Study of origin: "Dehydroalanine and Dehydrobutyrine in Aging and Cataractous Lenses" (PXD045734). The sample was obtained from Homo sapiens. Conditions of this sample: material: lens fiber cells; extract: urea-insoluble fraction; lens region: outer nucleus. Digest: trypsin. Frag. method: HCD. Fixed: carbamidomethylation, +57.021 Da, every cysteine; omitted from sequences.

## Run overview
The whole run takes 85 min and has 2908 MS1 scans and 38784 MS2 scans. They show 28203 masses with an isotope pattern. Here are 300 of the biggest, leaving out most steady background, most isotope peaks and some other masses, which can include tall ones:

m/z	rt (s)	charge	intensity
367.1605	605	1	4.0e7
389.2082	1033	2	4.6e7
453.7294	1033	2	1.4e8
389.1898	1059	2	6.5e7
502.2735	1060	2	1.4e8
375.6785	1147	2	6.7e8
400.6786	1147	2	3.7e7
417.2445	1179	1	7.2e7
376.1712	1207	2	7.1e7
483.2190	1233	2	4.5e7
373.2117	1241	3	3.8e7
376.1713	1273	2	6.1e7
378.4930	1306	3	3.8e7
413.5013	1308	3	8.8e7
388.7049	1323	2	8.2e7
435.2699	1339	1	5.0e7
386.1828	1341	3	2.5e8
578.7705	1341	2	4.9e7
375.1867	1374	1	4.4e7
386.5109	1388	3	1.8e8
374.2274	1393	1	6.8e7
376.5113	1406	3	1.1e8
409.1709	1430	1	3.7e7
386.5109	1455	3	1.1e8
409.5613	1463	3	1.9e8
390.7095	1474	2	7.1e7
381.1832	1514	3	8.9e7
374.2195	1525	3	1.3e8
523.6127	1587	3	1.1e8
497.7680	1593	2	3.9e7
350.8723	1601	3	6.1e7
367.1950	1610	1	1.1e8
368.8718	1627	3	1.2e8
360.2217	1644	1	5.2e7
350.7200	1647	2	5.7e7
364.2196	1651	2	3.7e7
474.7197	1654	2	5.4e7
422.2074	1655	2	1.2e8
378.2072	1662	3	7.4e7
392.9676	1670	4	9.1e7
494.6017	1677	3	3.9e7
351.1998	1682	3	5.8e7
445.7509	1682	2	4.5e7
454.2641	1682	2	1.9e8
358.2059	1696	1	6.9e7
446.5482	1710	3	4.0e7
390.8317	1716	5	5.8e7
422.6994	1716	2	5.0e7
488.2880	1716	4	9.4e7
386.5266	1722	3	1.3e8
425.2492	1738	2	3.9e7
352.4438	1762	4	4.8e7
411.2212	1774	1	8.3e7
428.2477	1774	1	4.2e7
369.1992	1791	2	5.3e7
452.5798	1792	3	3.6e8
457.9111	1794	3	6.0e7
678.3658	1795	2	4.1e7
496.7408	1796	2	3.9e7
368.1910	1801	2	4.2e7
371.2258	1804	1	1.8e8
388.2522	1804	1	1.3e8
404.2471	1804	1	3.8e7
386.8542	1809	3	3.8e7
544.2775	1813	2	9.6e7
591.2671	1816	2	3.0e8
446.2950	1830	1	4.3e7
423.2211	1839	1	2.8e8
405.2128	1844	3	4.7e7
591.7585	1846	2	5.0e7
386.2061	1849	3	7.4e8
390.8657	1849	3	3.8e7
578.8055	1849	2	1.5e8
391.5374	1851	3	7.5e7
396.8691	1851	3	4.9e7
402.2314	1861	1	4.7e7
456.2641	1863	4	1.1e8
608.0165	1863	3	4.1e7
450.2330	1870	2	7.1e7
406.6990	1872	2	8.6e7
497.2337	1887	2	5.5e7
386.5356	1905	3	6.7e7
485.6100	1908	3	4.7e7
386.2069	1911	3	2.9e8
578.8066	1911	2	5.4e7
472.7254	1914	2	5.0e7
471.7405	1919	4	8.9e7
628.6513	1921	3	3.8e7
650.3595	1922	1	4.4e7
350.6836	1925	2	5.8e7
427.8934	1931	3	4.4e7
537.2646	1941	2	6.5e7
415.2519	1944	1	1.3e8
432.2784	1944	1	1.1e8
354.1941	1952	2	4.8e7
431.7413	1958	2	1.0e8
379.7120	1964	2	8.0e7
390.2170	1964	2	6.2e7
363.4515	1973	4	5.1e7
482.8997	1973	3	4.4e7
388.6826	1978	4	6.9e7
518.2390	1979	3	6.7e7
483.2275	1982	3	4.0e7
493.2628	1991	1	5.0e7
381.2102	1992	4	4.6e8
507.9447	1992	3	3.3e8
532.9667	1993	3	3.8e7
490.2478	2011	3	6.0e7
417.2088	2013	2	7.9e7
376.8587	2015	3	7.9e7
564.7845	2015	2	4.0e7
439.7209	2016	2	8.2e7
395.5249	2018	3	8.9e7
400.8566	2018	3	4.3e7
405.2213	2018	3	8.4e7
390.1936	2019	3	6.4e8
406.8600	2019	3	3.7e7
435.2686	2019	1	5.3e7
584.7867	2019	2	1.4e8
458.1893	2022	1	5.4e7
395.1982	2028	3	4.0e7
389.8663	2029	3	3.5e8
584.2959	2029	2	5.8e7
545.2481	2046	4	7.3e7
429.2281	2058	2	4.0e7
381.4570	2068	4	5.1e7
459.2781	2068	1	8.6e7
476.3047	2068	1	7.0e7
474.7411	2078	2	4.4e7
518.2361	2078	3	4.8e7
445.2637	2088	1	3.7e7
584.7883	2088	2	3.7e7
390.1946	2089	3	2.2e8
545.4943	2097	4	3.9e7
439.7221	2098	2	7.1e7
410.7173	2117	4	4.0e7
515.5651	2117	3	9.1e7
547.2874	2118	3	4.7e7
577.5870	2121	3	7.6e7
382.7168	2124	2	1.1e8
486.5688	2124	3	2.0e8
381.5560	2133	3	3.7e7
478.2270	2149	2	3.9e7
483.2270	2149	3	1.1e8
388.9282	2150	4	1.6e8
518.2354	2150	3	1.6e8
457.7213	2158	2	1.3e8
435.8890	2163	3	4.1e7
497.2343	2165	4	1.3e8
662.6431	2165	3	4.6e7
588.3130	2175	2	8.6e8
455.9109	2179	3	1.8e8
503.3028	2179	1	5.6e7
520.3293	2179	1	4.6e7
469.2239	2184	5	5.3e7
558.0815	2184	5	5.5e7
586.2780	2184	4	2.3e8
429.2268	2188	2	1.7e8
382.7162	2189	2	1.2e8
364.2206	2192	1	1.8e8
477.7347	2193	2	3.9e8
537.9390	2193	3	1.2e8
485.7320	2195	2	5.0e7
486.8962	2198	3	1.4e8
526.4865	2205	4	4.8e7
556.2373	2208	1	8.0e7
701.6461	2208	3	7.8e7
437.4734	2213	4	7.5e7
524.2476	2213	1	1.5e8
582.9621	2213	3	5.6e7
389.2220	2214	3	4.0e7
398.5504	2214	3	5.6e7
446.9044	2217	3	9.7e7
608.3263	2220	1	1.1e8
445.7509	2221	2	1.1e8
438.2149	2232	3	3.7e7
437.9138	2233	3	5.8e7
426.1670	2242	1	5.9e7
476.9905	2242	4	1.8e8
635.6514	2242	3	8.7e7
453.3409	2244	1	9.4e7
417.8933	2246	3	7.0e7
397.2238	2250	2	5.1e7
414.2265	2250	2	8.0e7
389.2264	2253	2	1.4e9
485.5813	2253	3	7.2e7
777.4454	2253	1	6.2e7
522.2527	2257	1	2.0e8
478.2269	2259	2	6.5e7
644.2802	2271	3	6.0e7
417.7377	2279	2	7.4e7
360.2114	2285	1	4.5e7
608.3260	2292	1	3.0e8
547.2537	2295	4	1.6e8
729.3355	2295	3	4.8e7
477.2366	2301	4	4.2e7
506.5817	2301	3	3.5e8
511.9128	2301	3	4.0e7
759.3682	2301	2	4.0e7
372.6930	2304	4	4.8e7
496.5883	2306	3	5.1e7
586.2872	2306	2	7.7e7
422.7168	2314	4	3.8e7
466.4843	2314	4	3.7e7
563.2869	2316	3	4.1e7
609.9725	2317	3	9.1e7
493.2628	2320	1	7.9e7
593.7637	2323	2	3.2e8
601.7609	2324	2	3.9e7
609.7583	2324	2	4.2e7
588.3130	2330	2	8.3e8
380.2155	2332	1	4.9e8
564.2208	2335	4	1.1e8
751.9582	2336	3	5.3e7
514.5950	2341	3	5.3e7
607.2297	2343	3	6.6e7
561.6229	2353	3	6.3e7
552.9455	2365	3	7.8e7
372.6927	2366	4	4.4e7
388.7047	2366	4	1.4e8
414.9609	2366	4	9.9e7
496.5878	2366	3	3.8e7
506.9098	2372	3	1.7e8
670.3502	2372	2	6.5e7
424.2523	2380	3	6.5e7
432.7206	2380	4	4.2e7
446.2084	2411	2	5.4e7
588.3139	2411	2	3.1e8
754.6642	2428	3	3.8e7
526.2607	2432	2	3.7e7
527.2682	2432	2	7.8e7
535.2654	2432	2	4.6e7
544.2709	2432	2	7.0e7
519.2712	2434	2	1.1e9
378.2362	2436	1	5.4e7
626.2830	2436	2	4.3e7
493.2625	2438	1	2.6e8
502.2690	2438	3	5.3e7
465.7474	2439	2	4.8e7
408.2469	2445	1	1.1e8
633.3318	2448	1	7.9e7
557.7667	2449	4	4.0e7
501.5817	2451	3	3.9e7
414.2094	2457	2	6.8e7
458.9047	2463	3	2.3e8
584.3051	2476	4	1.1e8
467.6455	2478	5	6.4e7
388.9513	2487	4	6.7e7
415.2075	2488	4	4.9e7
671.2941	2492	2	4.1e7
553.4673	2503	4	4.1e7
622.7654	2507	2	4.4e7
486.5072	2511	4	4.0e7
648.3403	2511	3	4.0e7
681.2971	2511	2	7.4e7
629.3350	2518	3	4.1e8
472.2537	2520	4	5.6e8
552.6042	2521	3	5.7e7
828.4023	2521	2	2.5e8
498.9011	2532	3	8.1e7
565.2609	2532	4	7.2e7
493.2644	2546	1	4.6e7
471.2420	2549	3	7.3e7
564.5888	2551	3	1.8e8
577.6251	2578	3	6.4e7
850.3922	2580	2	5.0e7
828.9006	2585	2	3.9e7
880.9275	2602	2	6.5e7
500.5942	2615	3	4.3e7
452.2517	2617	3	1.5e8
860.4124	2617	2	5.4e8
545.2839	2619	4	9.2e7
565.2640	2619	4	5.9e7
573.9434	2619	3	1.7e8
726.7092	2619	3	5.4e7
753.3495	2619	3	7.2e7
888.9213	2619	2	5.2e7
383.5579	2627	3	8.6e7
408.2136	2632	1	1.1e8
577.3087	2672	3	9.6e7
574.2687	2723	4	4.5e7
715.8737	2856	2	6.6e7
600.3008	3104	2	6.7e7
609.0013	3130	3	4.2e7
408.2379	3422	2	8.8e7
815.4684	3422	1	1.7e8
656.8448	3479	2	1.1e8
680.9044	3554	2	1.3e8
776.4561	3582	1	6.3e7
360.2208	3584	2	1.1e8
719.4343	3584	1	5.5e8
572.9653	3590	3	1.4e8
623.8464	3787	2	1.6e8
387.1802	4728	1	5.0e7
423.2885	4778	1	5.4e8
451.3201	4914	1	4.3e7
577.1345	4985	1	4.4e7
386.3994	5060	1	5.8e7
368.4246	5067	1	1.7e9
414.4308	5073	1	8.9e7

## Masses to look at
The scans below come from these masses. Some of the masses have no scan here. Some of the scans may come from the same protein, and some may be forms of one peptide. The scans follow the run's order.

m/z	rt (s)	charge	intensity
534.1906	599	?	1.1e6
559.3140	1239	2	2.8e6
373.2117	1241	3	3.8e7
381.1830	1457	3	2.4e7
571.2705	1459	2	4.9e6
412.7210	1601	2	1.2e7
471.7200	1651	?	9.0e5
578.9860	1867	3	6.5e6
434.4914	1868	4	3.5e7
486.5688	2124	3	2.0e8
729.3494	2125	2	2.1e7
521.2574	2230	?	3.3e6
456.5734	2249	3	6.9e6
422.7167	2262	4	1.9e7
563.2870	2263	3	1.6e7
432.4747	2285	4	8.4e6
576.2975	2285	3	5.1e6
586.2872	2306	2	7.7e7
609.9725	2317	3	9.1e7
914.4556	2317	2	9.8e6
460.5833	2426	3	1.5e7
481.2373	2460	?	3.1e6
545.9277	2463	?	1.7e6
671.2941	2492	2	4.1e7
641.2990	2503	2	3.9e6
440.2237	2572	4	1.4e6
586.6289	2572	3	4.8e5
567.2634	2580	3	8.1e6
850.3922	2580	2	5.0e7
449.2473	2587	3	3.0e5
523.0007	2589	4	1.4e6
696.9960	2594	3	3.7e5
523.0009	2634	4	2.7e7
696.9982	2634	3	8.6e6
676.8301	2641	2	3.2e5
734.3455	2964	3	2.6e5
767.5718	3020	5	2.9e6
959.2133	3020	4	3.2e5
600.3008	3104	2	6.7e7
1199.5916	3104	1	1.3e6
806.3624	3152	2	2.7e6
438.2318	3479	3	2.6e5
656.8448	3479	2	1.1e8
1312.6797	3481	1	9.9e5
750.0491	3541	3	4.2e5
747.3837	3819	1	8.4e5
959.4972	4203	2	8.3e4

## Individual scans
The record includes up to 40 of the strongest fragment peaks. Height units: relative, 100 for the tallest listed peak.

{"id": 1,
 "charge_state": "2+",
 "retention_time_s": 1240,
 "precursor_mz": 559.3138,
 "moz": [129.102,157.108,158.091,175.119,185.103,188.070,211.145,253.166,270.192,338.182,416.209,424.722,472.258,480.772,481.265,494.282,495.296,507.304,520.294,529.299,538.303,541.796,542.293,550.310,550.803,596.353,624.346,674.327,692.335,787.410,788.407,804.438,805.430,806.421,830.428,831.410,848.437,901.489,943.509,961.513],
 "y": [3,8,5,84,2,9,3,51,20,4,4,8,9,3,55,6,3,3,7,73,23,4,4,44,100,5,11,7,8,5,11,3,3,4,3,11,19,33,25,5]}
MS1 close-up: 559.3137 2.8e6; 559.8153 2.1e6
Ion assignments: 157.108 y1-H2O; 158.091 y1-NH3; 175.119 y1; 253.166 b2-NH3; 270.192 b2; 416.209 y6-NH3++; 424.722 y6++; 472.258 b7++; 494.282 y3; 550.310 parent-H2O++; 550.803 parent-NH3++; 596.353 a5; 624.346 b5; 674.327 PQEYR internal; 787.410 b6; 830.428 y6-H2O; 831.410 y6-NH3; 848.437 y6; 943.509 b7
Peptide: LRPQEYRR (secure, 98%)
Protein: Gamma-crystallin C (CRYGC, P07315)

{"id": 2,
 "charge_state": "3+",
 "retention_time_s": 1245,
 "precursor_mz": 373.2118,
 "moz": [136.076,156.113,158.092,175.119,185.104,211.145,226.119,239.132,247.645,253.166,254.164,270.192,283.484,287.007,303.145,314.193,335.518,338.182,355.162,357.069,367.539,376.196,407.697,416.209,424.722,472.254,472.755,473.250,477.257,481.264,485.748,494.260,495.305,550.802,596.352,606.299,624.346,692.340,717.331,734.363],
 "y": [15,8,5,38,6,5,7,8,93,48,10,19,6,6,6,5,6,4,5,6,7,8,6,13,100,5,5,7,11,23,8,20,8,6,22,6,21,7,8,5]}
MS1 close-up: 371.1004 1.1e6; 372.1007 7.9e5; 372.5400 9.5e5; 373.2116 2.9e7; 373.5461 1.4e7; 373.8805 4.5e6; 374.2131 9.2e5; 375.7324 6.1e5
The same neutral mass as scan 1, at another charge and at about the same time. Recurring here: scan 1's b2, b5, y1 and y6++.
Ion assignments: 136.076 imm Y; 158.092 y1-NH3; 175.119 y1; 226.119 PQ internal; 239.132 y3-NH3++; 247.645 y3++; 253.166 b2-NH3; 270.192 b2; 283.484 y6+++; 314.193 y2-NH3; 335.518 y7+++; 355.162 PQE internal; 367.539 parent-NH3+++; 376.196 y5++; 416.209 y6-NH3++; 424.722 y6++; 477.257 y3-NH3; 494.260 y7-NH3++; 495.305 b4; 596.352 a5; 606.299 y4-NH3; 624.346 b5; 734.363 y5-NH3
Peptide: LRPQEYRR (secure, 99%)
Protein: Gamma-crystallin C (CRYGC, P07315)

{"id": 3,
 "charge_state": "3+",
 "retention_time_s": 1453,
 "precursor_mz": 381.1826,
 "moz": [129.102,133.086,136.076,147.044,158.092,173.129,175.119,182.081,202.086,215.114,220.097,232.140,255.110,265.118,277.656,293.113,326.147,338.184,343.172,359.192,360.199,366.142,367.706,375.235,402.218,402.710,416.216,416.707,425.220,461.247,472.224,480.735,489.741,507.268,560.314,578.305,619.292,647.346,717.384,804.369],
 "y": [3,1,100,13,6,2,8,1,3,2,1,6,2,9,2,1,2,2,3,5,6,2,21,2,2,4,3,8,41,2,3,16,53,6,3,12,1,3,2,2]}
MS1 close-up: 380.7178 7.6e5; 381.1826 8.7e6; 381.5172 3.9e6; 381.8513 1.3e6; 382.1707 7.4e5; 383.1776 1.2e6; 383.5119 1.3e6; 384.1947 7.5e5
Ion assignments: 136.076 imm Y; 158.092 y1-NH3; 175.119 y1; 215.114 y2-NH3; 232.140 y2; 265.118 a2; 293.113 b2; 343.172 y3-NH3; 359.192 y6-NH3++; 360.199 y3; 367.706 y6++; 416.216 y7-H2O++; 416.707 y7-NH3++; 425.220 y7++; 480.735 y8-H2O++; 489.741 y8++; 507.268 y4; 578.305 y5; 717.384 y6-NH3
Peptide: YEDRAFQGR (secure, 99%)
Protein: Gamma-crystallin C (CRYGC, P07315) (or a close relative)

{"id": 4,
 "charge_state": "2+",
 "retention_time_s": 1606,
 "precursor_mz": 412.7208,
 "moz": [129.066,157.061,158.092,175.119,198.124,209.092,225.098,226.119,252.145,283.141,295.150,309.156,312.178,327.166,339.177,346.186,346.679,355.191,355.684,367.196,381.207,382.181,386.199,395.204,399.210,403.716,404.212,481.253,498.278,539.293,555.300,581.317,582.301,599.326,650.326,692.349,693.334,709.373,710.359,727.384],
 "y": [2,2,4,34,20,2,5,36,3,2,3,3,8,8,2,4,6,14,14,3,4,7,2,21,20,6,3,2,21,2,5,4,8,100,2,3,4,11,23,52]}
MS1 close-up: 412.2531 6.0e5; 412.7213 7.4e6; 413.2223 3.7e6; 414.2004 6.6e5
Ion assignments: 158.092 y1-NH3; 175.119 y1; 198.124 a2; 209.092 b2-NH3; 225.098 SH internal; 226.119 b2; 295.150 y2-NH3; 309.156 b3-H2O; 312.178 y2; 327.166 b3; 355.191 y6-H2O++; 355.684 y6-NH3++; 382.181 y3-NH3; 399.210 y3; 403.716 parent-H2O++; 404.212 parent-NH3++; 481.253 y4-NH3; 498.278 y4; 581.317 y5-H2O; 582.301 y5-NH3; 599.326 y5; 650.326 b6; 709.373 y6-H2O; 710.359 y6-NH3; 727.384 y6
Peptide: PQTVSHR (secure, 99%)
Protein: Gamma-crystallin C (CRYGC, P07315)

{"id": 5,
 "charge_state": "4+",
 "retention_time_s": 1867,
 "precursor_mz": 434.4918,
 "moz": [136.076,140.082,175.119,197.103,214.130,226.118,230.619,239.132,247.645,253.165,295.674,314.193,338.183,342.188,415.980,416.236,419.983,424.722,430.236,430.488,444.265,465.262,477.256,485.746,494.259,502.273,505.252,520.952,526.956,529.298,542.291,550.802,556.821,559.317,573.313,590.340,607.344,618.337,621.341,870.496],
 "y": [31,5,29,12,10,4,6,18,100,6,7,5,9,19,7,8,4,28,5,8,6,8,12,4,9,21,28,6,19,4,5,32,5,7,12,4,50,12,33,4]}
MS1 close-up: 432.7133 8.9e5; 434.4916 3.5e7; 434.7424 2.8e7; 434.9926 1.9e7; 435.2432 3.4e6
Compared with scan 2, this peptide measures about 617.32 Da heavier. Shared peaks include that scan's y1, y3++ and y6++.
Ion assignments: 136.076 imm Y; 175.119 y1; 197.103 b2-NH3; 214.130 b2; 226.118 PQ internal; 239.132 y3-NH3++; 247.645 y3++; 314.193 a3; 342.188 b3; 424.722 y6++; 430.236 parent-NH3++++; 430.488 parent-NH3++++ isotope; 444.265 b7++; 465.262 y10+++; 477.256 y3-NH3; 494.259 y7-NH3++; 505.252 b4; 520.952 b12+++; 550.802 y8-NH3++; 556.821 b9++; 559.317 y8++; 590.340 a5; 607.344 y9-NH3++; 618.337 b5; 621.341 b10++; 870.496 b7-NH3
Peptide: GRQYLLRPQEYRR (secure, 99%)
Protein: Gamma-crystallin C (CRYGC, P07315)

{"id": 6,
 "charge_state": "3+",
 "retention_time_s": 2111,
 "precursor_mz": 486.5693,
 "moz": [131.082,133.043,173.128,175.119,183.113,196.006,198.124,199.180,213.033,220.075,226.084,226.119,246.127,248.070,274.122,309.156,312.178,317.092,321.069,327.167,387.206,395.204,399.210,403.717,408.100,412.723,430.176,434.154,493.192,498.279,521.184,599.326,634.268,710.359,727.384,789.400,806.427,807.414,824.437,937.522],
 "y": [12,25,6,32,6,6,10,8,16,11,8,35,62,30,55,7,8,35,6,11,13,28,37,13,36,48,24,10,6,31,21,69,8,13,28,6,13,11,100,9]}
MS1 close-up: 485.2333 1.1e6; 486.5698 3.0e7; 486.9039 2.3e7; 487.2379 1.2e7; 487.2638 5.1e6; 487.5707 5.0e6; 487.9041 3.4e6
Relative to scan 4, this peptide measures about 633.26 Da heavier. Recurring here: that scan's y1, y2, y3, y4, y5 and y6.
Ion assignments: 133.043 imm C(cam); 175.119 y1; 198.124 PQ-CO internal; 220.075 a2; 226.119 PQ internal; 246.127 CL-CO internal; 248.070 b2; 274.122 CL internal; 309.156 PQT-H2O internal; 312.178 y2; 321.069 CC internal; 327.167 PQT internal; 387.206 CLI internal; 399.210 y3; 403.717 y7-H2O++; 408.100 b3; 412.723 y7++; 434.154 CCL internal; 493.192 a4; 498.279 y4; 521.184 b4; 599.326 y5; 634.268 b5; 710.359 y6-NH3; 727.384 y6; 806.427 y7-H2O; 807.414 y7-NH3; 824.437 y7; 937.522 y8
Peptide: SCCLIPQTVSHR (secure, 99%)
Protein: Gamma-crystallin C (CRYGC, P07315)

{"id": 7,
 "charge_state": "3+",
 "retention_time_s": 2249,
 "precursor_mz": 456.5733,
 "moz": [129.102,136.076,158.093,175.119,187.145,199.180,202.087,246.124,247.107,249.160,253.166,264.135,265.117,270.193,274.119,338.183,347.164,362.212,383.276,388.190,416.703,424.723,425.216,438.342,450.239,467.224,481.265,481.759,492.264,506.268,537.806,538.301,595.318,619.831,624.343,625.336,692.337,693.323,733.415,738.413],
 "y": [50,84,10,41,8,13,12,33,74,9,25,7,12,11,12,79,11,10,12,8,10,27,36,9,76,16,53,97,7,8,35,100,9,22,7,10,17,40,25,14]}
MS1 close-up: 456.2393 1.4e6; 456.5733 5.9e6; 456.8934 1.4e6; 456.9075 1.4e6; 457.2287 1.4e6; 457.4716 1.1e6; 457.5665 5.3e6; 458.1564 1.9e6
Ion assignments: 136.076 imm Y; 158.093 y1-NH3; 175.119 y1; 264.135 a2; 270.193 LR internal; 274.119 b2-H2O; 338.183 y2; 347.164 y5++; 383.276 LLR internal; 388.190 b3-NH3; 416.703 y6-NH3++; 425.216 y6++; 450.239 parent-H2O+++; 467.224 y3; 481.759 y7++; 506.268 b8-H2O++; 538.301 y8++; 619.831 y9++; 693.323 y5
Peptide: QYLLRPQ(deam)EYR picked at isotope +1 (probable, 85%)
Protein: Gamma-crystallin C (CRYGC, P07315)

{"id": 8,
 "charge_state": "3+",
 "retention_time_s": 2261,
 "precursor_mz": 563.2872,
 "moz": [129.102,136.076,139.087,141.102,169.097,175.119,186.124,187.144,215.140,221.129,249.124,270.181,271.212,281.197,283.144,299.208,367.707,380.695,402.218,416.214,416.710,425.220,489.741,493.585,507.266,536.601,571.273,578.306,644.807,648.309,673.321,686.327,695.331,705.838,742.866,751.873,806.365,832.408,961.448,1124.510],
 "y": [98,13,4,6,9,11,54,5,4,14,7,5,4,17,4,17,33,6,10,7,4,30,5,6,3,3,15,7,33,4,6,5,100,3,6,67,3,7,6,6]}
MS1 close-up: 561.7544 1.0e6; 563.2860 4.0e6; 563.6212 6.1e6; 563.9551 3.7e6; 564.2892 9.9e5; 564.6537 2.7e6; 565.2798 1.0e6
Relative to scan 3, this peptide measures about 546.31 Da heavier. The peaks in common include scan 3's y1, y4, y5, y6++, y7++ and y8++.
Ion assignments: 136.076 imm Y; 141.102 b3-H2O++; 169.097 b2-NH3; 175.119 y1; 186.124 b2; 187.144 IT-CO internal; 215.140 IT internal; 221.129 TF-CO internal; 249.124 TF internal; 271.212 a3; 281.197 b3-H2O; 299.208 b3; 367.707 y6++; 416.214 y7-H2O++; 416.710 y7-NH3++; 425.220 y7++; 489.741 y8++; 507.266 y4; 571.273 y9++; 578.306 y5; 644.807 y10++; 686.327 y11-H2O++; 695.331 y11++; 742.866 y12-H2O++; 751.873 y12++; 832.408 y7-NH3; 961.448 y8-NH3; 1124.510 y9-NH3
Peptide: GKITFYEDRAFQGR (secure, 99%)
Protein: Gamma-crystallin C (CRYGC, P07315) (or a close relative)

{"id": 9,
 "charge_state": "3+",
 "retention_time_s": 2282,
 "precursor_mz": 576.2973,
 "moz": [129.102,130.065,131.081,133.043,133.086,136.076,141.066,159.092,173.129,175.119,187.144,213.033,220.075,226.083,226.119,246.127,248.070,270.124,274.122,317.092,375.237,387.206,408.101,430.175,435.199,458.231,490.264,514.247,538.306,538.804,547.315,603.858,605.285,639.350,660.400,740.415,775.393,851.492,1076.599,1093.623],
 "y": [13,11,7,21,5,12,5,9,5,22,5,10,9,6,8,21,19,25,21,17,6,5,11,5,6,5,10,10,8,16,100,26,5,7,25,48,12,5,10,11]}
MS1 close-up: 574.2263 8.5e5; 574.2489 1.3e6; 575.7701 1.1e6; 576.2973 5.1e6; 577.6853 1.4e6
Against scan 6, the neutral mass is about 269.18 Da heavier. Shared peaks include scan 6's b2, b3 and y1. Moved by the same mass, divided by the ion's charge: that scan's y7 to 1093.623 (y9 here), y7++ to 547.315 (y9++ here).
Ion assignments: 133.043 imm C(cam); 175.119 y1; 220.075 a2; 226.119 PQ internal; 246.127 CL-CO internal; 248.070 b2; 274.122 CL internal; 387.206 CLI internal; 408.101 b3; 538.306 y9-H2O++; 538.804 y9-NH3++; 547.315 y9++; 603.858 y10++; 660.400 y11++; 740.415 y12++; 851.492 y7-NH3; 1076.599 y9-NH3; 1093.623 y9
Peptide: SCCLIPQTVSHRLR (probable, 90%)
Protein: Gamma-crystallin C (CRYGC, P07315)

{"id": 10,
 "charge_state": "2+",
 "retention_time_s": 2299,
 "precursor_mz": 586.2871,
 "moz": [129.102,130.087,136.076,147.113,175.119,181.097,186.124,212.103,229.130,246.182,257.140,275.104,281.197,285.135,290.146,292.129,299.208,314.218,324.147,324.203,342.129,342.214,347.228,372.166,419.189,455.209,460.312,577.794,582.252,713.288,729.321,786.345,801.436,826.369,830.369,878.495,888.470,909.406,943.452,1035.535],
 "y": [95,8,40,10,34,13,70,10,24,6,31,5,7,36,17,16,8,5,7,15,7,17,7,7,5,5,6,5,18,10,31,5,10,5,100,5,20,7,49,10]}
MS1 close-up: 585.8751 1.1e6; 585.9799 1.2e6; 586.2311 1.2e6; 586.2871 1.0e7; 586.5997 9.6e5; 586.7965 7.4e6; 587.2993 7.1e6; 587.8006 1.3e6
Ion assignments: 136.076 imm Y; 175.119 y1; 212.103 b2-NH3; 229.130 b2; 290.146 y2; 314.218 a3; 324.203 b3-H2O; 342.214 b3; 419.189 y3; 582.252 y4; 729.321 y5; 830.369 y6; 943.452 y7
Peptide: (carb)-GKITFYEDR (uncertain, 45%) or GK(carb)ITFYEDR (uncertain, 40%)
Protein: Gamma-crystallin C (CRYGC, P07315) (or a close relative)

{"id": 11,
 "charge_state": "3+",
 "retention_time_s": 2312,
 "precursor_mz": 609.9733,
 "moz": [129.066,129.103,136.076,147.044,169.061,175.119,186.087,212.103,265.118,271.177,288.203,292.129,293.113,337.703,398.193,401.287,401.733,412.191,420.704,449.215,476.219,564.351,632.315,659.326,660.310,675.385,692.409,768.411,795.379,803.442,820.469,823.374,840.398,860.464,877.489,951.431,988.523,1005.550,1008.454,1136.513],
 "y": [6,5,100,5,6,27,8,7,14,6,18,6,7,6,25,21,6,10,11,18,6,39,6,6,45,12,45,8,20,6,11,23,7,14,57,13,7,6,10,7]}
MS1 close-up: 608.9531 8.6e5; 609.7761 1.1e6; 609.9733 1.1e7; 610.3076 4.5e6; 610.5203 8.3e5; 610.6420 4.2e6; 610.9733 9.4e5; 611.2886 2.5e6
Ion assignments: 136.076 imm Y; 175.119 y1; 186.087 QG internal; 212.103 PN internal; 265.118 a2; 271.177 y2-NH3; 288.203 y2; 292.129 YQ internal; 293.113 b2; 401.287 y3; 412.191 b6++; 449.215 b3; 476.219 b7++; 564.351 y4; 632.315 a5; 660.310 b5; 675.385 y5-NH3; 692.409 y5; 768.411 y12++; 795.379 a6; 803.442 y6-NH3; 820.469 y6; 823.374 b6; 860.464 y7-NH3; 877.489 y7; 951.431 b7; 988.523 y8-NH3; 1005.550 y8; 1008.454 b8; 1136.513 b9
Peptide: YERPNYQGQQYLLR (secure, 99%)
Protein: Gamma-crystallin C (CRYGC, P07315)

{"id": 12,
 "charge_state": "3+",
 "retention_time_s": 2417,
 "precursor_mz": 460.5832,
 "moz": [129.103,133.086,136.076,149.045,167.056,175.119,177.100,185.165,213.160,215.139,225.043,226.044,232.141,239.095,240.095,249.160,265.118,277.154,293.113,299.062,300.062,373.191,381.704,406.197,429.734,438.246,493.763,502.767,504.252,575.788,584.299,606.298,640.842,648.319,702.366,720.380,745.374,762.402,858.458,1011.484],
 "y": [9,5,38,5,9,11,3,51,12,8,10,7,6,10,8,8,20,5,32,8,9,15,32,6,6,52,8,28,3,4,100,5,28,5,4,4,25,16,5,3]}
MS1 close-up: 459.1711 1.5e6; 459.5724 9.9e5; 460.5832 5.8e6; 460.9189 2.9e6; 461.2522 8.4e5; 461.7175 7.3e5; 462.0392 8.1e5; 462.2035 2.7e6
Ion assignments: 136.076 imm Y; 175.119 y1; 185.165 a2; 213.160 b2; 232.141 y2; 249.160 LY-CO internal; 265.118 YE-CO internal; 277.154 LY internal; 293.113 YE internal; 373.191 y6-NH3++; 381.704 y6++; 406.197 LYE internal; 429.734 y7-NH3++; 438.246 y7++; 493.763 y8-H2O++; 502.767 y8++; 575.788 y9-NH3++; 584.299 y9++; 640.842 y10++; 648.319 y5-NH3; 745.374 y6-NH3; 762.402 y6; 858.458 y7-NH3
Peptide: VLYELPNYRGR (secure, 99%)
Protein: Gamma-crystallin C (CRYGC, P07315)

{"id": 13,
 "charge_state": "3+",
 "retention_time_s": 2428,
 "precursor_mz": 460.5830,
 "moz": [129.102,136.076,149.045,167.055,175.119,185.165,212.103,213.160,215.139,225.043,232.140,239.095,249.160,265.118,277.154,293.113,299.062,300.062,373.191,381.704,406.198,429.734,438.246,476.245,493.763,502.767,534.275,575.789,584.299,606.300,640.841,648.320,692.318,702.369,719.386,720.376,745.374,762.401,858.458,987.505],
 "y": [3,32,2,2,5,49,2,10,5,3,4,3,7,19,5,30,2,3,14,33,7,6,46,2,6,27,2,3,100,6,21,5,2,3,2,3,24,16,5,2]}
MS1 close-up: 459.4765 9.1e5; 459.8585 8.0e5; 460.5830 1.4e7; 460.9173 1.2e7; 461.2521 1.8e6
The same precursor as scan 12 and at about the same time. Recurring here: that scan's y1, y2, y6, y6++, y7++, y8++, y9++ and y10++.
Ion assignments: 136.076 imm Y; 175.119 y1; 185.165 a2; 212.103 PN internal; 213.160 b2; 232.140 y2; 249.160 LY-CO internal; 265.118 YE-CO internal; 277.154 LY internal; 293.113 YE internal; 373.191 y6-NH3++; 381.704 y6++; 406.198 LYE internal; 429.734 y7-NH3++; 438.246 y7++; 493.763 y8-H2O++; 502.767 y8++; 534.275 y4-NH3; 575.789 y9-NH3++; 584.299 y9++; 640.841 y10++; 648.320 y5-NH3; 745.374 y6-NH3; 762.401 y6; 858.458 y7-NH3; 987.505 y8-NH3
Peptide: VLYELPNYRGR (secure, 99%)
Protein: Gamma-crystallin C (CRYGC, P07315)

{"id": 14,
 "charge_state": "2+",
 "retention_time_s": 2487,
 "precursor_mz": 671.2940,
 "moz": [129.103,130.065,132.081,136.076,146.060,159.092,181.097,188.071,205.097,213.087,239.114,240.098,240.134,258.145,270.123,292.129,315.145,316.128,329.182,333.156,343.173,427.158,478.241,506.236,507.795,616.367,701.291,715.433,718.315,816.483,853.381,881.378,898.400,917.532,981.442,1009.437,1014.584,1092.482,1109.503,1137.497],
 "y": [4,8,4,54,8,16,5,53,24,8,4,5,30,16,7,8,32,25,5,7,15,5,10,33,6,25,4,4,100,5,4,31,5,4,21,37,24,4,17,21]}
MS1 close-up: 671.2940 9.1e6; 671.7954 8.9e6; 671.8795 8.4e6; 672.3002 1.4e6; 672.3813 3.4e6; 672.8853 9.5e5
Ion assignments: 136.076 imm Y; 159.092 imm W; 205.097 y1; 213.087 PD internal; 292.129 YQ internal; 315.145 y2-H2O; 316.128 y2-NH3; 333.156 y2; 343.173 b3; 478.241 a4; 506.236 b4; 701.291 b6-NH3; 718.315 b6; 853.381 a7; 881.378 b7; 981.442 a8; 1009.437 b8; 1109.503 a9; 1137.497 b9
Peptide: RGEYPDYQQW (secure, 99%)
Protein: Gamma-crystallin C (CRYGC, P07315) (or a close relative)

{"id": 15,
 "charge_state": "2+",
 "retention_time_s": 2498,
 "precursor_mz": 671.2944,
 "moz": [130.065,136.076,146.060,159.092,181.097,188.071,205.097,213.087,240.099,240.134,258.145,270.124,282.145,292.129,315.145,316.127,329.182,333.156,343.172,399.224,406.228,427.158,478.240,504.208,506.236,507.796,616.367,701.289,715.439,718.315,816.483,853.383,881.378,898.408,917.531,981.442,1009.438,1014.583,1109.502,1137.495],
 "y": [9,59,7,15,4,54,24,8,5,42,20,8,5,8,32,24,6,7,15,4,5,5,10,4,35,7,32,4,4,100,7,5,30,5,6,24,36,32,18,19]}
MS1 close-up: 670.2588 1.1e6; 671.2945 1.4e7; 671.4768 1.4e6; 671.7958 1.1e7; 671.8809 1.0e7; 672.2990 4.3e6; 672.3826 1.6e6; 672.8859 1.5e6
The same precursor as scan 14 and at about the same time. Recurring here: that scan's b3, b4, b6, b7, b8, b9, y1 and y2.
Ion assignments: 136.076 imm Y; 159.092 imm W; 205.097 y1; 213.087 PD internal; 292.129 YQ internal; 315.145 y2-H2O; 316.127 y2-NH3; 333.156 y2; 343.172 b3; 478.240 a4; 504.208 PDYQ internal; 506.236 b4; 701.289 b6-NH3; 718.315 b6; 853.383 a7; 881.378 b7; 981.442 a8; 1009.438 b8; 1109.502 a9; 1137.495 b9
Peptide: RGEYPDYQQW (secure, 99%)
Protein: Gamma-crystallin C (CRYGC, P07315) (or a close relative)

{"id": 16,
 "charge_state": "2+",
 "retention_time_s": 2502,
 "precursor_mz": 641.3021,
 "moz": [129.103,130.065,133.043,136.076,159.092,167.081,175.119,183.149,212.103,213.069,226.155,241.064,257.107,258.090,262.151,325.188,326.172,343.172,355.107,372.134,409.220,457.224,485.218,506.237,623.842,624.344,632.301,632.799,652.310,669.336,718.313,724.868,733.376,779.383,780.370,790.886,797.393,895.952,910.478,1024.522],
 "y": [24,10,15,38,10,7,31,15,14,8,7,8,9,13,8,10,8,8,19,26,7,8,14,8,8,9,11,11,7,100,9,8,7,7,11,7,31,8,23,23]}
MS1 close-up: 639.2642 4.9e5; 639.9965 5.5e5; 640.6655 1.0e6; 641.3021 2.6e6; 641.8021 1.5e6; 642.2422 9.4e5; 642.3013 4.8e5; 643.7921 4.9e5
Ion assignments: 133.043 a1; 136.076 imm Y; 175.119 y1; 212.103 PN internal; 258.090 b2; 262.151 y2; 325.188 PNL internal; 355.107 b3-NH3; 372.134 b3; 409.220 y3; 457.224 a4; 485.218 b4; 632.301 parent-H2O++; 632.799 parent-NH3++; 652.310 y5-NH3; 669.336 y5; 779.383 y6-H2O; 780.370 y6-NH3; 797.393 y6; 910.478 y7; 1024.522 y8
Peptide: CPNLQPYFSR (secure, 99%)
Protein: Gamma-crystallin C (CRYGC, P07315) (or a close relative)

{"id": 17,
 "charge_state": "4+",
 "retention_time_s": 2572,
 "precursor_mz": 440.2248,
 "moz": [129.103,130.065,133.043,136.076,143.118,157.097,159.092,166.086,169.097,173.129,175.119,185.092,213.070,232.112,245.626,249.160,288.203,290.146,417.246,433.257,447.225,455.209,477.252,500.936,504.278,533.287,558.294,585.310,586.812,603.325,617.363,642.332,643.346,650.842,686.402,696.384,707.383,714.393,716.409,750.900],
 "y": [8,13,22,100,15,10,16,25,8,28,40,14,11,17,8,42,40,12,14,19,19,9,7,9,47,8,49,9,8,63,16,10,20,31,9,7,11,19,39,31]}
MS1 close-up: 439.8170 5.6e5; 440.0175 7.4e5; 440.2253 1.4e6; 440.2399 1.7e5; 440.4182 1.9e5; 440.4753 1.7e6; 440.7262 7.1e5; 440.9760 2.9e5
Ion assignments: 133.043 a1; 175.119 y1; 288.203 y2; 417.246 y3; 500.936 y12+++; 504.278 y4; 533.287 y13+++; 586.812 y9++; 617.363 y5; 642.332 y10-NH3++; 650.842 y10++; 707.383 y11++; 750.900 y12++
Peptide: CPSIQDRFHLSEIR (secure, 99%)
Protein: Gamma-crystallin C (CRYGC, P07315)

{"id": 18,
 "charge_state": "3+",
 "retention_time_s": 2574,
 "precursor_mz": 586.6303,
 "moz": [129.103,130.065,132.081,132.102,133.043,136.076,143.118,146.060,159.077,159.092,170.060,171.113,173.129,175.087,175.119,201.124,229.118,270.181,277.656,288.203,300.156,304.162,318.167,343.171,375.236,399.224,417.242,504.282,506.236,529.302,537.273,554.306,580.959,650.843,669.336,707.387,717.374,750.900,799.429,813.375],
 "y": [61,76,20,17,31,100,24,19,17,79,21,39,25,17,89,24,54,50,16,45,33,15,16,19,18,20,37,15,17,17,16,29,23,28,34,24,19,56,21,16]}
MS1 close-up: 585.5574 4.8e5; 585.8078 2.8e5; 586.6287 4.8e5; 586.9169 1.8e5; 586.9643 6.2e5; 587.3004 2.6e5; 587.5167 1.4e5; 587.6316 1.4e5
The same neutral mass as scan 17, in a different charge state and at about the same time. The peaks in common include scan 17's y1, y2, y3, y4, y10++, y11++ and y12++.
Ion assignments: 133.043 a1; 175.119 y1; 288.203 y2; 417.242 y3; 504.282 y4; 529.302 y8++; 580.959 parent-NH3+++; 650.843 y10++; 707.387 y11++; 750.900 y12++; 799.429 y13++
Peptide: CPSIQDRFHLSEIR (secure, 99%)
Protein: Gamma-crystallin C (CRYGC, P07315)

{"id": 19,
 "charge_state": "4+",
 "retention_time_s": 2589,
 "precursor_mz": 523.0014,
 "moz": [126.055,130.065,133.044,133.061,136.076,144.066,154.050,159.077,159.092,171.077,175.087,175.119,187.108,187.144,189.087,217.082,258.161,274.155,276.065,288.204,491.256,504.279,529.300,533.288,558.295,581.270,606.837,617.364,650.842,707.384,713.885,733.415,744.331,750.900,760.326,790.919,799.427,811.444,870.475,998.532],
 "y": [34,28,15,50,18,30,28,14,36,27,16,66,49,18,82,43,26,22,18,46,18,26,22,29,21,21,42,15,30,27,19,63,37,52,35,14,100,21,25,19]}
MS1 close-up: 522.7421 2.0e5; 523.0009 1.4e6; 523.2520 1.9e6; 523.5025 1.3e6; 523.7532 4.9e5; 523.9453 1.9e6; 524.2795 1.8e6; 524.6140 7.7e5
Compared with scan 17, the neutral mass is about 331.11 Da heavier. The peaks in common include that scan's y1, y2, y4, y5, y10++, y11++, y12++ and y13+++.
Ion assignments: 133.044 imm C(cam); 175.119 y1; 189.087 a2; 217.082 b2; 276.065 DC internal; 288.204 y2; 504.279 y4; 529.300 y8++; 533.288 y13+++; 617.364 y5; 650.842 y10++; 707.384 y11++; 750.900 y12++; 790.919 y13-NH3++; 799.427 y13++
Peptide: SEDCPSIQDRFHLSEIR (secure, 99%)
Protein: Gamma-crystallin C (CRYGC, P07315)

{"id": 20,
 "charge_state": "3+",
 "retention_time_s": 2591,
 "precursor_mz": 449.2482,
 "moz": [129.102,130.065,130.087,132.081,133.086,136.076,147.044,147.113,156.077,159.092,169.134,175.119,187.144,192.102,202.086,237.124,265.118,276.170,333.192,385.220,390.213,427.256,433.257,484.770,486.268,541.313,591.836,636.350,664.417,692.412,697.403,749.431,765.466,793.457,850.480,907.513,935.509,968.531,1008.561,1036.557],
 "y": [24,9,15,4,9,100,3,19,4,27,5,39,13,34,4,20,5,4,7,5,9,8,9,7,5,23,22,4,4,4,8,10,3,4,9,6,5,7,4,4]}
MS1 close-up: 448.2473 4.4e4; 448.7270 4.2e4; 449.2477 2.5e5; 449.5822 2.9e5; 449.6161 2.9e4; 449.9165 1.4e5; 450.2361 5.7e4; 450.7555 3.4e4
Ion assignments: 129.102 y1-H2O; 130.087 y1-NH3; 136.076 imm Y; 147.113 y1; 159.092 imm W; 237.124 a2; 265.118 b2; 333.192 y2; 385.220 LDR internal; 390.213 y3; 427.256 y7++; 484.770 y8++; 486.268 y4-NH3; 541.313 y9++; 591.836 y10++; 697.403 y6; 968.531 y8
Peptide: YTLDRPPIGWK (secure, 99%)
Protein: NADH-cytochrome b5 reductase 2 (CYB5R2, Q6BCY4)

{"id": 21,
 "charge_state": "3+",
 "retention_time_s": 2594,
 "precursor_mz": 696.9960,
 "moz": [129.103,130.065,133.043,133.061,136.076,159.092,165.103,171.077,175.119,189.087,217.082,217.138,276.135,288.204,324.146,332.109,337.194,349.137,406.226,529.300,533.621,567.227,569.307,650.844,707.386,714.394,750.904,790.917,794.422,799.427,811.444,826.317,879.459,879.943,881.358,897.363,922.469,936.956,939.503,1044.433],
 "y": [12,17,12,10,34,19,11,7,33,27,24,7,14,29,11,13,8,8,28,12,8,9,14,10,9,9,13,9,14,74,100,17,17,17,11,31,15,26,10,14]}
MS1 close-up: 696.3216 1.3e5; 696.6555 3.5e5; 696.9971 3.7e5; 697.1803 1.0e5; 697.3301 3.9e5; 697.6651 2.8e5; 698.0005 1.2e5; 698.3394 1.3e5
Same neutral mass as scan 19, in a different charge state and at about the same time. The peaks in common include scan 19's b2, y1, y2, y8++, y10++, y11++, y12++ and y13++.
Ion assignments: 133.043 imm C(cam); 175.119 y1; 189.087 a2; 217.082 b2; 288.204 y2; 332.109 b3; 529.300 y8++; 650.844 y10++; 707.386 y11++; 750.904 y12++; 790.917 y13-NH3++; 799.427 y13++; 936.956 y15++
Peptide: SEDCPSIQDRFHLSEIR (secure, 99%)
Protein: Gamma-crystallin C (CRYGC, P07315)

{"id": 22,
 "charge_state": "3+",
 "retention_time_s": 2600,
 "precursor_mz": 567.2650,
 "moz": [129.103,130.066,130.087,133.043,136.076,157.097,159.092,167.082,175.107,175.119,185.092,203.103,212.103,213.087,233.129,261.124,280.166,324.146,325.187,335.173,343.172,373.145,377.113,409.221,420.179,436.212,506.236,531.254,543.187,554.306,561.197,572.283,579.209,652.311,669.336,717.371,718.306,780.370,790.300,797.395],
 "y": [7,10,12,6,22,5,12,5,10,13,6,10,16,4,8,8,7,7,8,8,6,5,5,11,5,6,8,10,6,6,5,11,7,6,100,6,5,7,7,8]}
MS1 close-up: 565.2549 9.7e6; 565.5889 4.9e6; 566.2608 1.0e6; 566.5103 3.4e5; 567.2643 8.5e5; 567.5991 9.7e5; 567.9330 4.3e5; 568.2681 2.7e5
Relative to scan 16, the neutral mass is about 418.18 Da heavier. The peaks in common include scan 16's y1, y3, y5 and y6. Shifted by that mass: scan 16's b3 to 790.300 (b7 here).
Ion assignments: 133.043 imm C(cam); 136.076 imm Y; 175.107 a2; 175.119 y1; 185.092 b2-H2O; 203.103 b2; 212.103 PN internal; 233.129 PY-CO internal; 261.124 PY internal; 325.187 PNL internal; 335.173 y5++; 377.113 TDC internal; 409.221 y3; 561.197 b5-H2O; 572.283 y4; 579.209 b5; 652.311 y5-NH3; 669.336 y5; 780.370 y6-NH3; 790.300 b7; 797.395 y6
Peptide: TTTDCPNLQPYFSR (secure, 99%)
Protein: Gamma-crystallin C (CRYGC, P07315)

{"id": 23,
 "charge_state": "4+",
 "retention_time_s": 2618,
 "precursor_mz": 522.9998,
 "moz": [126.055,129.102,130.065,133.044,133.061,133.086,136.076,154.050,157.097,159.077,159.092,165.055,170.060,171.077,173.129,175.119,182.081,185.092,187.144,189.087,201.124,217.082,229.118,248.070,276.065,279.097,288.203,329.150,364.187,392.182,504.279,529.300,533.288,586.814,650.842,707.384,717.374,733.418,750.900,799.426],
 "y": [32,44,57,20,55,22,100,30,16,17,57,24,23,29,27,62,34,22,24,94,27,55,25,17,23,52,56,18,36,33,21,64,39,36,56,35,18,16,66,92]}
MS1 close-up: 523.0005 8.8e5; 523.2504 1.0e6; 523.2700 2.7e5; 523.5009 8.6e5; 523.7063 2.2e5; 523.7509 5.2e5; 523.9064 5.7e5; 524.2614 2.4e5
Same neutral mass as scan 21, at another charge and at about the same time. The peaks in common include that scan's b2, y1, y2, y8++, y10++, y11++, y12++ and y13++.
Ion assignments: 133.044 imm C(cam); 157.097 PS-CO internal; 173.129 SI-CO internal; 175.119 y1; 185.092 PS internal; 189.087 a2; 201.124 SI internal; 217.082 b2; 248.070 DC-CO internal; 276.065 DC internal; 288.203 y2; 504.279 y4; 529.300 y8++; 533.288 y13+++; 586.814 y9++; 650.842 y10++; 707.384 y11++; 750.900 y12++; 799.426 y13++
Peptide: SEDCPSIQDRFHLSEIR (secure, 99%)
Protein: Gamma-crystallin C (CRYGC, P07315)

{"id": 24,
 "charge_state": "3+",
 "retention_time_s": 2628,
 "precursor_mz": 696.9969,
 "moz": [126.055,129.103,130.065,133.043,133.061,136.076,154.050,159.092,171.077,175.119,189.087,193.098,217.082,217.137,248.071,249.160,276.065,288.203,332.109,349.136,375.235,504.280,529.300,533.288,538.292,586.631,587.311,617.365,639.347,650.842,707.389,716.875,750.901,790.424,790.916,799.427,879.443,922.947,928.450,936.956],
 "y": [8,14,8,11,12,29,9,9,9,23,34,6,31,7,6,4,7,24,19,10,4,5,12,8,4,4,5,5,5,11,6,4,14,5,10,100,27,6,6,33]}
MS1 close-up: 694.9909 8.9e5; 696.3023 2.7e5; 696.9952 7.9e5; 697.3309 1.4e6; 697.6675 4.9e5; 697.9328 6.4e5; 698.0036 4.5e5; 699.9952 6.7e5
Same neutral mass as scan 23, at another charge and at about the same time. Recurring here: that scan's y1, y2, y4, y8++, y10++, y11++, y12++ and y13++.
Ion assignments: 133.043 imm C(cam); 175.119 y1; 189.087 a2; 217.082 b2; 248.071 DC-CO internal; 276.065 DC internal; 288.203 y2; 332.109 b3; 504.280 y4; 529.300 y8++; 586.631 y14+++; 617.365 y5; 650.842 y10++; 707.389 y11++; 750.901 y12++; 790.424 y13-H2O++; 790.916 y13-NH3++; 799.427 y13++; 879.443 y14++; 928.450 y15-NH3++; 936.956 y15++
Peptide: SEDCPSIQDRFHLSEIR (secure, 99%)
Protein: Gamma-crystallin C (CRYGC, P07315)

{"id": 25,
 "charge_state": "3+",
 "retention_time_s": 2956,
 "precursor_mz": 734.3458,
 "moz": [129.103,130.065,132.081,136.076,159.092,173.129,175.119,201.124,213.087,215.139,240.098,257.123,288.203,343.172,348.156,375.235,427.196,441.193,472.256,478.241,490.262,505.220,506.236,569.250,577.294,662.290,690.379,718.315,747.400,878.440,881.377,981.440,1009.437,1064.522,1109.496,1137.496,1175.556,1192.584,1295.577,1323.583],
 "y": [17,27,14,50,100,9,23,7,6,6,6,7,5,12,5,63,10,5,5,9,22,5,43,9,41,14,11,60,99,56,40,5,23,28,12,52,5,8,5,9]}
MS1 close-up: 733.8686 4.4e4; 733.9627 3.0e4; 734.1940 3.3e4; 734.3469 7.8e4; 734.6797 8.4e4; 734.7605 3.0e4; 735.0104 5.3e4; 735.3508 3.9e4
Relative to scan 15, this peptide measures about 859.44 Da heavier. Shared peaks include that scan's b3, b4, b6, b7, b8 and b9. Moved by the same mass: scan 15's y1 to 1064.522 (y9 here), y2 to 1192.584 (y10 here).
Ion assignments: 136.076 imm Y; 159.092 imm W; 173.129 LS-CO internal; 175.119 y1; 201.124 LS internal; 213.087 PD internal; 257.123 QQ internal; 288.203 y2; 343.172 b3; 375.235 y3; 441.193 b7++; 472.256 y4-H2O; 478.241 a4; 490.262 y4; 505.220 b8++; 506.236 b4; 569.250 b9++; 577.294 y5; 662.290 b10++; 690.379 y6; 718.315 b6; 747.400 y7; 878.440 y8; 881.377 b7; 981.440 a8; 1009.437 b8; 1064.522 y9; 1109.496 a9; 1137.496 b9; 1175.556 y10-NH3; 1192.584 y10; 1295.577 a10; 1323.583 b10
Peptide: RGEYPDYQQWMGLSDSIR (secure, 99%)
Protein: Gamma-crystallin C (CRYGC, P07315) (or a close relative)

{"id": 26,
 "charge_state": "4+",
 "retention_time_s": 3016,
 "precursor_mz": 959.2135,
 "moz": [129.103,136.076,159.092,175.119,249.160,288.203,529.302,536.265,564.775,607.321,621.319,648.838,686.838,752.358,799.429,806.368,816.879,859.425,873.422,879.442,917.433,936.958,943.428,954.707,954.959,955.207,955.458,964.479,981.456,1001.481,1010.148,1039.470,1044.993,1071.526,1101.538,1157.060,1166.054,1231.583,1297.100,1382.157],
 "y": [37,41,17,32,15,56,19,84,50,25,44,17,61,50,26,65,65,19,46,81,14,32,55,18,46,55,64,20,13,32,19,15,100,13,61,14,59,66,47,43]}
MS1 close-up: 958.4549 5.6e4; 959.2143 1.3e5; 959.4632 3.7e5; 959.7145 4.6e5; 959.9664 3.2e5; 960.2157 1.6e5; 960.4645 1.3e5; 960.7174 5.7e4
Compared with scan 19, the neutral mass is about 1744.85 Da heavier. The peaks in common include scan 19's y1, y2, y8++ and y13++.
Ion assignments: 136.076 imm Y; 175.119 y1; 249.160 a2; 288.203 y2; 529.302 y8++; 536.265 b8++; 564.775 b9++; 621.319 b10++; 686.838 b11++; 752.358 b12++; 799.429 y13++; 806.368 b6; 816.879 b13++; 873.422 b14++; 879.442 y14++; 936.958 y15++; 943.428 b7; 954.707 parent-H2O++++; 954.959 parent-NH3++++; 955.207 parent-NH3++++ isotope; 955.458 parent-NH3++++ 2nd isotope; 964.479 y24+++; 981.456 b16++; 1001.481 y16++; 1010.148 y25+++; 1044.993 y17++; 1071.526 b8; 1101.538 y18++; 1157.060 y19-H2O++; 1166.054 y19++; 1231.583 y20++; 1297.100 y21++; 1382.157 y23++
Peptide: LYEREDHKGLMMELSEDCPSIQDRFHLSEIR (secure, 99%)
Protein: Gamma-crystallin C (CRYGC, P07315)

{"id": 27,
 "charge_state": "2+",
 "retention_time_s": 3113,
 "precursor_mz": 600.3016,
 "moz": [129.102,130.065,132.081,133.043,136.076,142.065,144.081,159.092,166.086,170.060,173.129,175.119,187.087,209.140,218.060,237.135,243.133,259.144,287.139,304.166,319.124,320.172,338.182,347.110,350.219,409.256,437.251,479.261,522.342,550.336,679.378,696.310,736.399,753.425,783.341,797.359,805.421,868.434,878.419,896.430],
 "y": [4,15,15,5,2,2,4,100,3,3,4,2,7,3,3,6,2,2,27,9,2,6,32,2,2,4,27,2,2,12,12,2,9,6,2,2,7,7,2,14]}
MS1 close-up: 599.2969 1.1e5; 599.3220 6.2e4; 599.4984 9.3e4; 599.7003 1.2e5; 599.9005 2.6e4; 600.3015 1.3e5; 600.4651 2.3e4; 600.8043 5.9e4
Ion assignments: 133.043 imm C(cam); 159.092 imm W; 173.129 a2; 209.140 HV-CO internal; 218.060 GC internal; 237.135 HV internal; 243.133 LE internal; 304.166 y2; 320.172 b3-H2O; 338.182 b3; 350.219 LHV internal; 409.256 a4; 437.251 b4; 479.261 HVLE internal; 522.342 a5; 550.336 b5; 679.378 b6; 736.399 b7; 868.434 a8; 878.419 b8-H2O; 896.430 b8
Peptide: SLHVLEGCWV (secure, 99%)
Protein: Gamma-crystallin C (CRYGC, P07315) (or a close relative)

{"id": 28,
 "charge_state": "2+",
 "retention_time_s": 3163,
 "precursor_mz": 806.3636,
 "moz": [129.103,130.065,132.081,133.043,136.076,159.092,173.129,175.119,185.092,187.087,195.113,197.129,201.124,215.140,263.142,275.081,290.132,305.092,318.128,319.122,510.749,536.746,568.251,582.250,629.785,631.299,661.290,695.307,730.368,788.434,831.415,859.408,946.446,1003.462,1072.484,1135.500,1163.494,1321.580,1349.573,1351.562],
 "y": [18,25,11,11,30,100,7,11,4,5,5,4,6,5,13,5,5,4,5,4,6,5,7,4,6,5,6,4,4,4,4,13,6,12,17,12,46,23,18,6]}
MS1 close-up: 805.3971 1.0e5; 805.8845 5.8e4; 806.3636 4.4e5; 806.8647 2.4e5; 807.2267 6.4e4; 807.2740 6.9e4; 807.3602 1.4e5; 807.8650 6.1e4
Ion assignments: 133.043 a1; 159.092 imm W; 173.129 SI-CO internal; 201.124 SI internal; 263.142 y2; 275.081 b2; 290.132 WM-CO internal; 305.092 SGC internal; 318.128 WM internal; 582.250 b10++; 631.299 b5; 730.368 b6; 831.415 a7; 859.408 b7; 946.446 b8; 1003.462 b9; 1135.500 a10; 1163.494 b10; 1321.580 a11; 1349.573 b11
Peptide: CNSIRVESGCWML (uncertain, 50%) or CNSIRVESGCWMI (uncertain, 50%)
Protein: Gamma-crystallin C (CRYGC, P07315) (or a close relative)

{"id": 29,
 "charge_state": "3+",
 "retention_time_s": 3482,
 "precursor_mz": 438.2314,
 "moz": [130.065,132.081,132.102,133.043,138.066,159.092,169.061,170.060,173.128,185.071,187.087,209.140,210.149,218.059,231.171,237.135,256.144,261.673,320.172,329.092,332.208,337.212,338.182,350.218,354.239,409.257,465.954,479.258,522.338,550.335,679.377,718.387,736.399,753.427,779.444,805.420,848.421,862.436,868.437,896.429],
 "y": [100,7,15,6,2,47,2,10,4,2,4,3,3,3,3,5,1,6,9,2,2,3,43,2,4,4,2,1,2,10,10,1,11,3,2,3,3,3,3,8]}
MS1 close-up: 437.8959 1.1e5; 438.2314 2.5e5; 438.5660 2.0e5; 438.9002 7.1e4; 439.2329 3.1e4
Compared with scan 27, the neutral mass is about 113.08 Da heavier. Shared peaks include that scan's b3, b5, b6, b7 and b8.
Ion assignments: 132.102 y1; 133.043 imm C(cam); 159.092 imm W; 173.128 a2; 209.140 HV-CO internal; 218.059 GC internal; 231.171 y2; 237.135 HV internal; 320.172 b3-H2O; 338.182 b3; 350.218 LHV internal; 479.258 HVLE internal; 522.338 a5; 550.335 b5; 679.377 b6; 718.387 b7-H2O; 736.399 b7; 868.437 a8; 896.429 b8
Peptide: SLHVLEGCWVL (secure, 99%)
Protein: Gamma-crystallin C (CRYGC, P07315) (or a close relative)

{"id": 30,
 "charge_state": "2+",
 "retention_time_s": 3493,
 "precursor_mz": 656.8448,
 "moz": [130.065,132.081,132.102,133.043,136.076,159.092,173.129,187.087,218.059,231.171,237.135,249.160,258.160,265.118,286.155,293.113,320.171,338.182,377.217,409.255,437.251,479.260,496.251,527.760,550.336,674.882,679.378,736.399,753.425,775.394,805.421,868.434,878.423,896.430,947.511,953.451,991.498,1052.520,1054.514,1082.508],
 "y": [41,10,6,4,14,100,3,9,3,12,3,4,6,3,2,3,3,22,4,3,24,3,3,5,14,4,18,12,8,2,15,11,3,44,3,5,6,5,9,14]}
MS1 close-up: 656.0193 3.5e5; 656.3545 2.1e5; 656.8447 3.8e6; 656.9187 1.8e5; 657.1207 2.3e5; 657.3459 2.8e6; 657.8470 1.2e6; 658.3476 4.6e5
Same neutral mass as scan 29, at another charge and at about the same time. Shared peaks include scan 29's b3, b5, b6, b7, b8, y1 and y2.
Ion assignments: 132.102 y1; 133.043 imm C(cam); 159.092 imm W; 173.129 a2; 218.059 GC internal; 231.171 y2; 237.135 HV internal; 258.160 WV-CO internal; 286.155 WV internal; 320.171 b3-H2O; 338.182 b3; 409.255 a4; 437.251 b4; 479.260 HVLE internal; 550.336 b5; 679.378 b6; 736.399 b7; 868.434 a8; 878.423 b8-H2O; 896.430 b8; 1054.514 a9; 1082.508 b9
Peptide: SLHVLEGCWVL (secure, 99%)
Protein: Gamma-crystallin C (CRYGC, P07315) (or a close relative)

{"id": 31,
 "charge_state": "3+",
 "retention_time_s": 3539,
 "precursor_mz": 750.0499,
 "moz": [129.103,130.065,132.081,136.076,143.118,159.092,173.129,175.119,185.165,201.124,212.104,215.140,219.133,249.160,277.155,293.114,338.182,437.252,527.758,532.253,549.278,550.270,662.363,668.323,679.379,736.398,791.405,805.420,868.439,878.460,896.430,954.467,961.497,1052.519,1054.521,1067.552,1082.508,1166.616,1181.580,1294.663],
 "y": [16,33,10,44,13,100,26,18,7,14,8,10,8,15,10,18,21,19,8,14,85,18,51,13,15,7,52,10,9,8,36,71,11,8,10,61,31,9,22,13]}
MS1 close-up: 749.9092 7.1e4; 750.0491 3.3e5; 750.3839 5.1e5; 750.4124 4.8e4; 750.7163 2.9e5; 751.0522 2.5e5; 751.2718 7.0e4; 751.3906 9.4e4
Against scan 30, the neutral mass is about 935.45 Da heavier. Shared peaks include scan 30's b3, b4, b6, b7, b8 and b9. Moved by the same mass: scan 30's y1 to 1067.552 (y8 here), y2 to 1166.616 (y9 here).
Ion assignments: 136.076 imm Y; 159.092 imm W; 173.129 a2; 175.119 y1; 201.124 b2; 212.104 PN internal; 249.160 LY-CO internal; 277.155 LY internal; 293.114 YE internal; 338.182 b3; 437.252 b4; 532.253 y4-NH3; 549.278 y4; 662.363 y5; 679.379 b6; 736.398 b7; 791.405 y6; 868.439 a8; 896.430 b8; 954.467 y7; 1054.521 a9; 1067.552 y8; 1082.508 b9; 1166.616 y9; 1181.580 b10; 1294.663 b11
Peptide: SLHVLEGCWVLYELPNYR (secure, 99%)
Protein: Gamma-crystallin C (CRYGC, P07315)

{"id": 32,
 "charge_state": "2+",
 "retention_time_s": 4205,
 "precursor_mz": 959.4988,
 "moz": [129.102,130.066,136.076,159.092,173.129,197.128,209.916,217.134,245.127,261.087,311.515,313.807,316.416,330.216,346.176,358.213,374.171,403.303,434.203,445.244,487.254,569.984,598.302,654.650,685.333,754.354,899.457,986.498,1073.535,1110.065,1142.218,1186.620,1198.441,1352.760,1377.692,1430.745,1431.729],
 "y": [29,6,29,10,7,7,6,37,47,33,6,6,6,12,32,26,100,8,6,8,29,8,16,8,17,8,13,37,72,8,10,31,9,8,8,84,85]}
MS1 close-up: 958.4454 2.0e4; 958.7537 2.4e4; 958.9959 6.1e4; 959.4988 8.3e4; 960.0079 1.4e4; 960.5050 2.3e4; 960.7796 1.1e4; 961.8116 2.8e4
Ion assignments: none
Peptide: unknown

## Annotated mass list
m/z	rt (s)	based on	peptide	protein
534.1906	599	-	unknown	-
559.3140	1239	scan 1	LRPQEYRR	CRYGC
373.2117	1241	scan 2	LRPQEYRR	CRYGC
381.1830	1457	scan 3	YEDRAFQGR	CRYGC (or a close relative)
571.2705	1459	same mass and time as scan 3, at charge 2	YEDRAFQGR	CRYGC (or a close relative)
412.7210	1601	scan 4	PQTVSHR	CRYGC
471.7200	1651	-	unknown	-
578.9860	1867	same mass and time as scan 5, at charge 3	GRQYLLRPQEYRR	CRYGC
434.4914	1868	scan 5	GRQYLLRPQEYRR	CRYGC
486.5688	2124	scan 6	SCCLIPQTVSHR	CRYGC
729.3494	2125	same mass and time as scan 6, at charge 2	SCCLIPQTVSHR	CRYGC
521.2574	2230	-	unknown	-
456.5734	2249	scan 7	QYLLRPQ(deam)EYR picked at isotope +1	CRYGC
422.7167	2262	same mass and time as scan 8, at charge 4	GKITFYEDRAFQGR	CRYGC (or a close relative)
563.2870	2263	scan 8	GKITFYEDRAFQGR	CRYGC (or a close relative)
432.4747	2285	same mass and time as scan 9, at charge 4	SCCLIPQTVSHRLR	CRYGC
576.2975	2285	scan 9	SCCLIPQTVSHRLR	CRYGC
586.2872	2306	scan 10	(carb)-GKITFYEDR (site uncertain)	CRYGC (or a close relative)
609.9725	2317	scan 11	YERPNYQGQQYLLR	CRYGC
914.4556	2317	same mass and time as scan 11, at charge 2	YERPNYQGQQYLLR	CRYGC
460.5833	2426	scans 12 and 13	VLYELPNYRGR	CRYGC
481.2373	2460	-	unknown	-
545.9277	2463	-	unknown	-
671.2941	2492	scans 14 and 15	RGEYPDYQQW	CRYGC (or a close relative)
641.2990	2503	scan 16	CPNLQPYFSR	CRYGC (or a close relative)
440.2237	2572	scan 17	CPSIQDRFHLSEIR	CRYGC
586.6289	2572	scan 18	CPSIQDRFHLSEIR	CRYGC
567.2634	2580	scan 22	TTTDCPNLQPYFSR	CRYGC
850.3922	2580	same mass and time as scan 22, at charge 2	TTTDCPNLQPYFSR	CRYGC
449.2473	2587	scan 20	YTLDRPPIGWK	CYB5R2
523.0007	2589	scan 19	SEDCPSIQDRFHLSEIR	CRYGC
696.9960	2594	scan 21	SEDCPSIQDRFHLSEIR	CRYGC
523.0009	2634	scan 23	SEDCPSIQDRFHLSEIR	CRYGC
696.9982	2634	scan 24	SEDCPSIQDRFHLSEIR	CRYGC
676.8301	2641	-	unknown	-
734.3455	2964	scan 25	RGEYPDYQQWMGLSDSIR	CRYGC (or a close relative)
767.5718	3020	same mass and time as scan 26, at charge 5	LYEREDHKGLMMELSEDCPSIQDRFHLSEIR	CRYGC
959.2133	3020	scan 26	LYEREDHKGLMMELSEDCPSIQDRFHLSEIR	CRYGC
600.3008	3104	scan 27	SLHVLEGCWV	CRYGC (or a close relative)
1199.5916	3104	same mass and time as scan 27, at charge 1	SLHVLEGCWV	CRYGC (or a close relative)
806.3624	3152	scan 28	CNSIRVESGCWML (I or L uncertain)	CRYGC (or a close relative)
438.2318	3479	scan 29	SLHVLEGCWVL	CRYGC (or a close relative)
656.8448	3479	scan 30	SLHVLEGCWVL	CRYGC (or a close relative)
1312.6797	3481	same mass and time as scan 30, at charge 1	SLHVLEGCWVL	CRYGC (or a close relative)
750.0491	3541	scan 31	SLHVLEGCWVLYELPNYR	CRYGC
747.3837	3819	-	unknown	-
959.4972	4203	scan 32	unknown	-

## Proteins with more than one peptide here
- Scans 1, 2, 3, 4, 5, 6, 7, 8, 9, 10, 11, 12, 13, 14, 15, 16, 17, 18, 19, 21, 22, 23, 24, 25, 26, 27, 28, 29, 30 and 31: 22 peptides of Gamma-crystallin C (CRYGC, P07315). These scans cover residues 2-15 and 19-153 of its 174 residues. 9 of the peptides could also come from a close relative.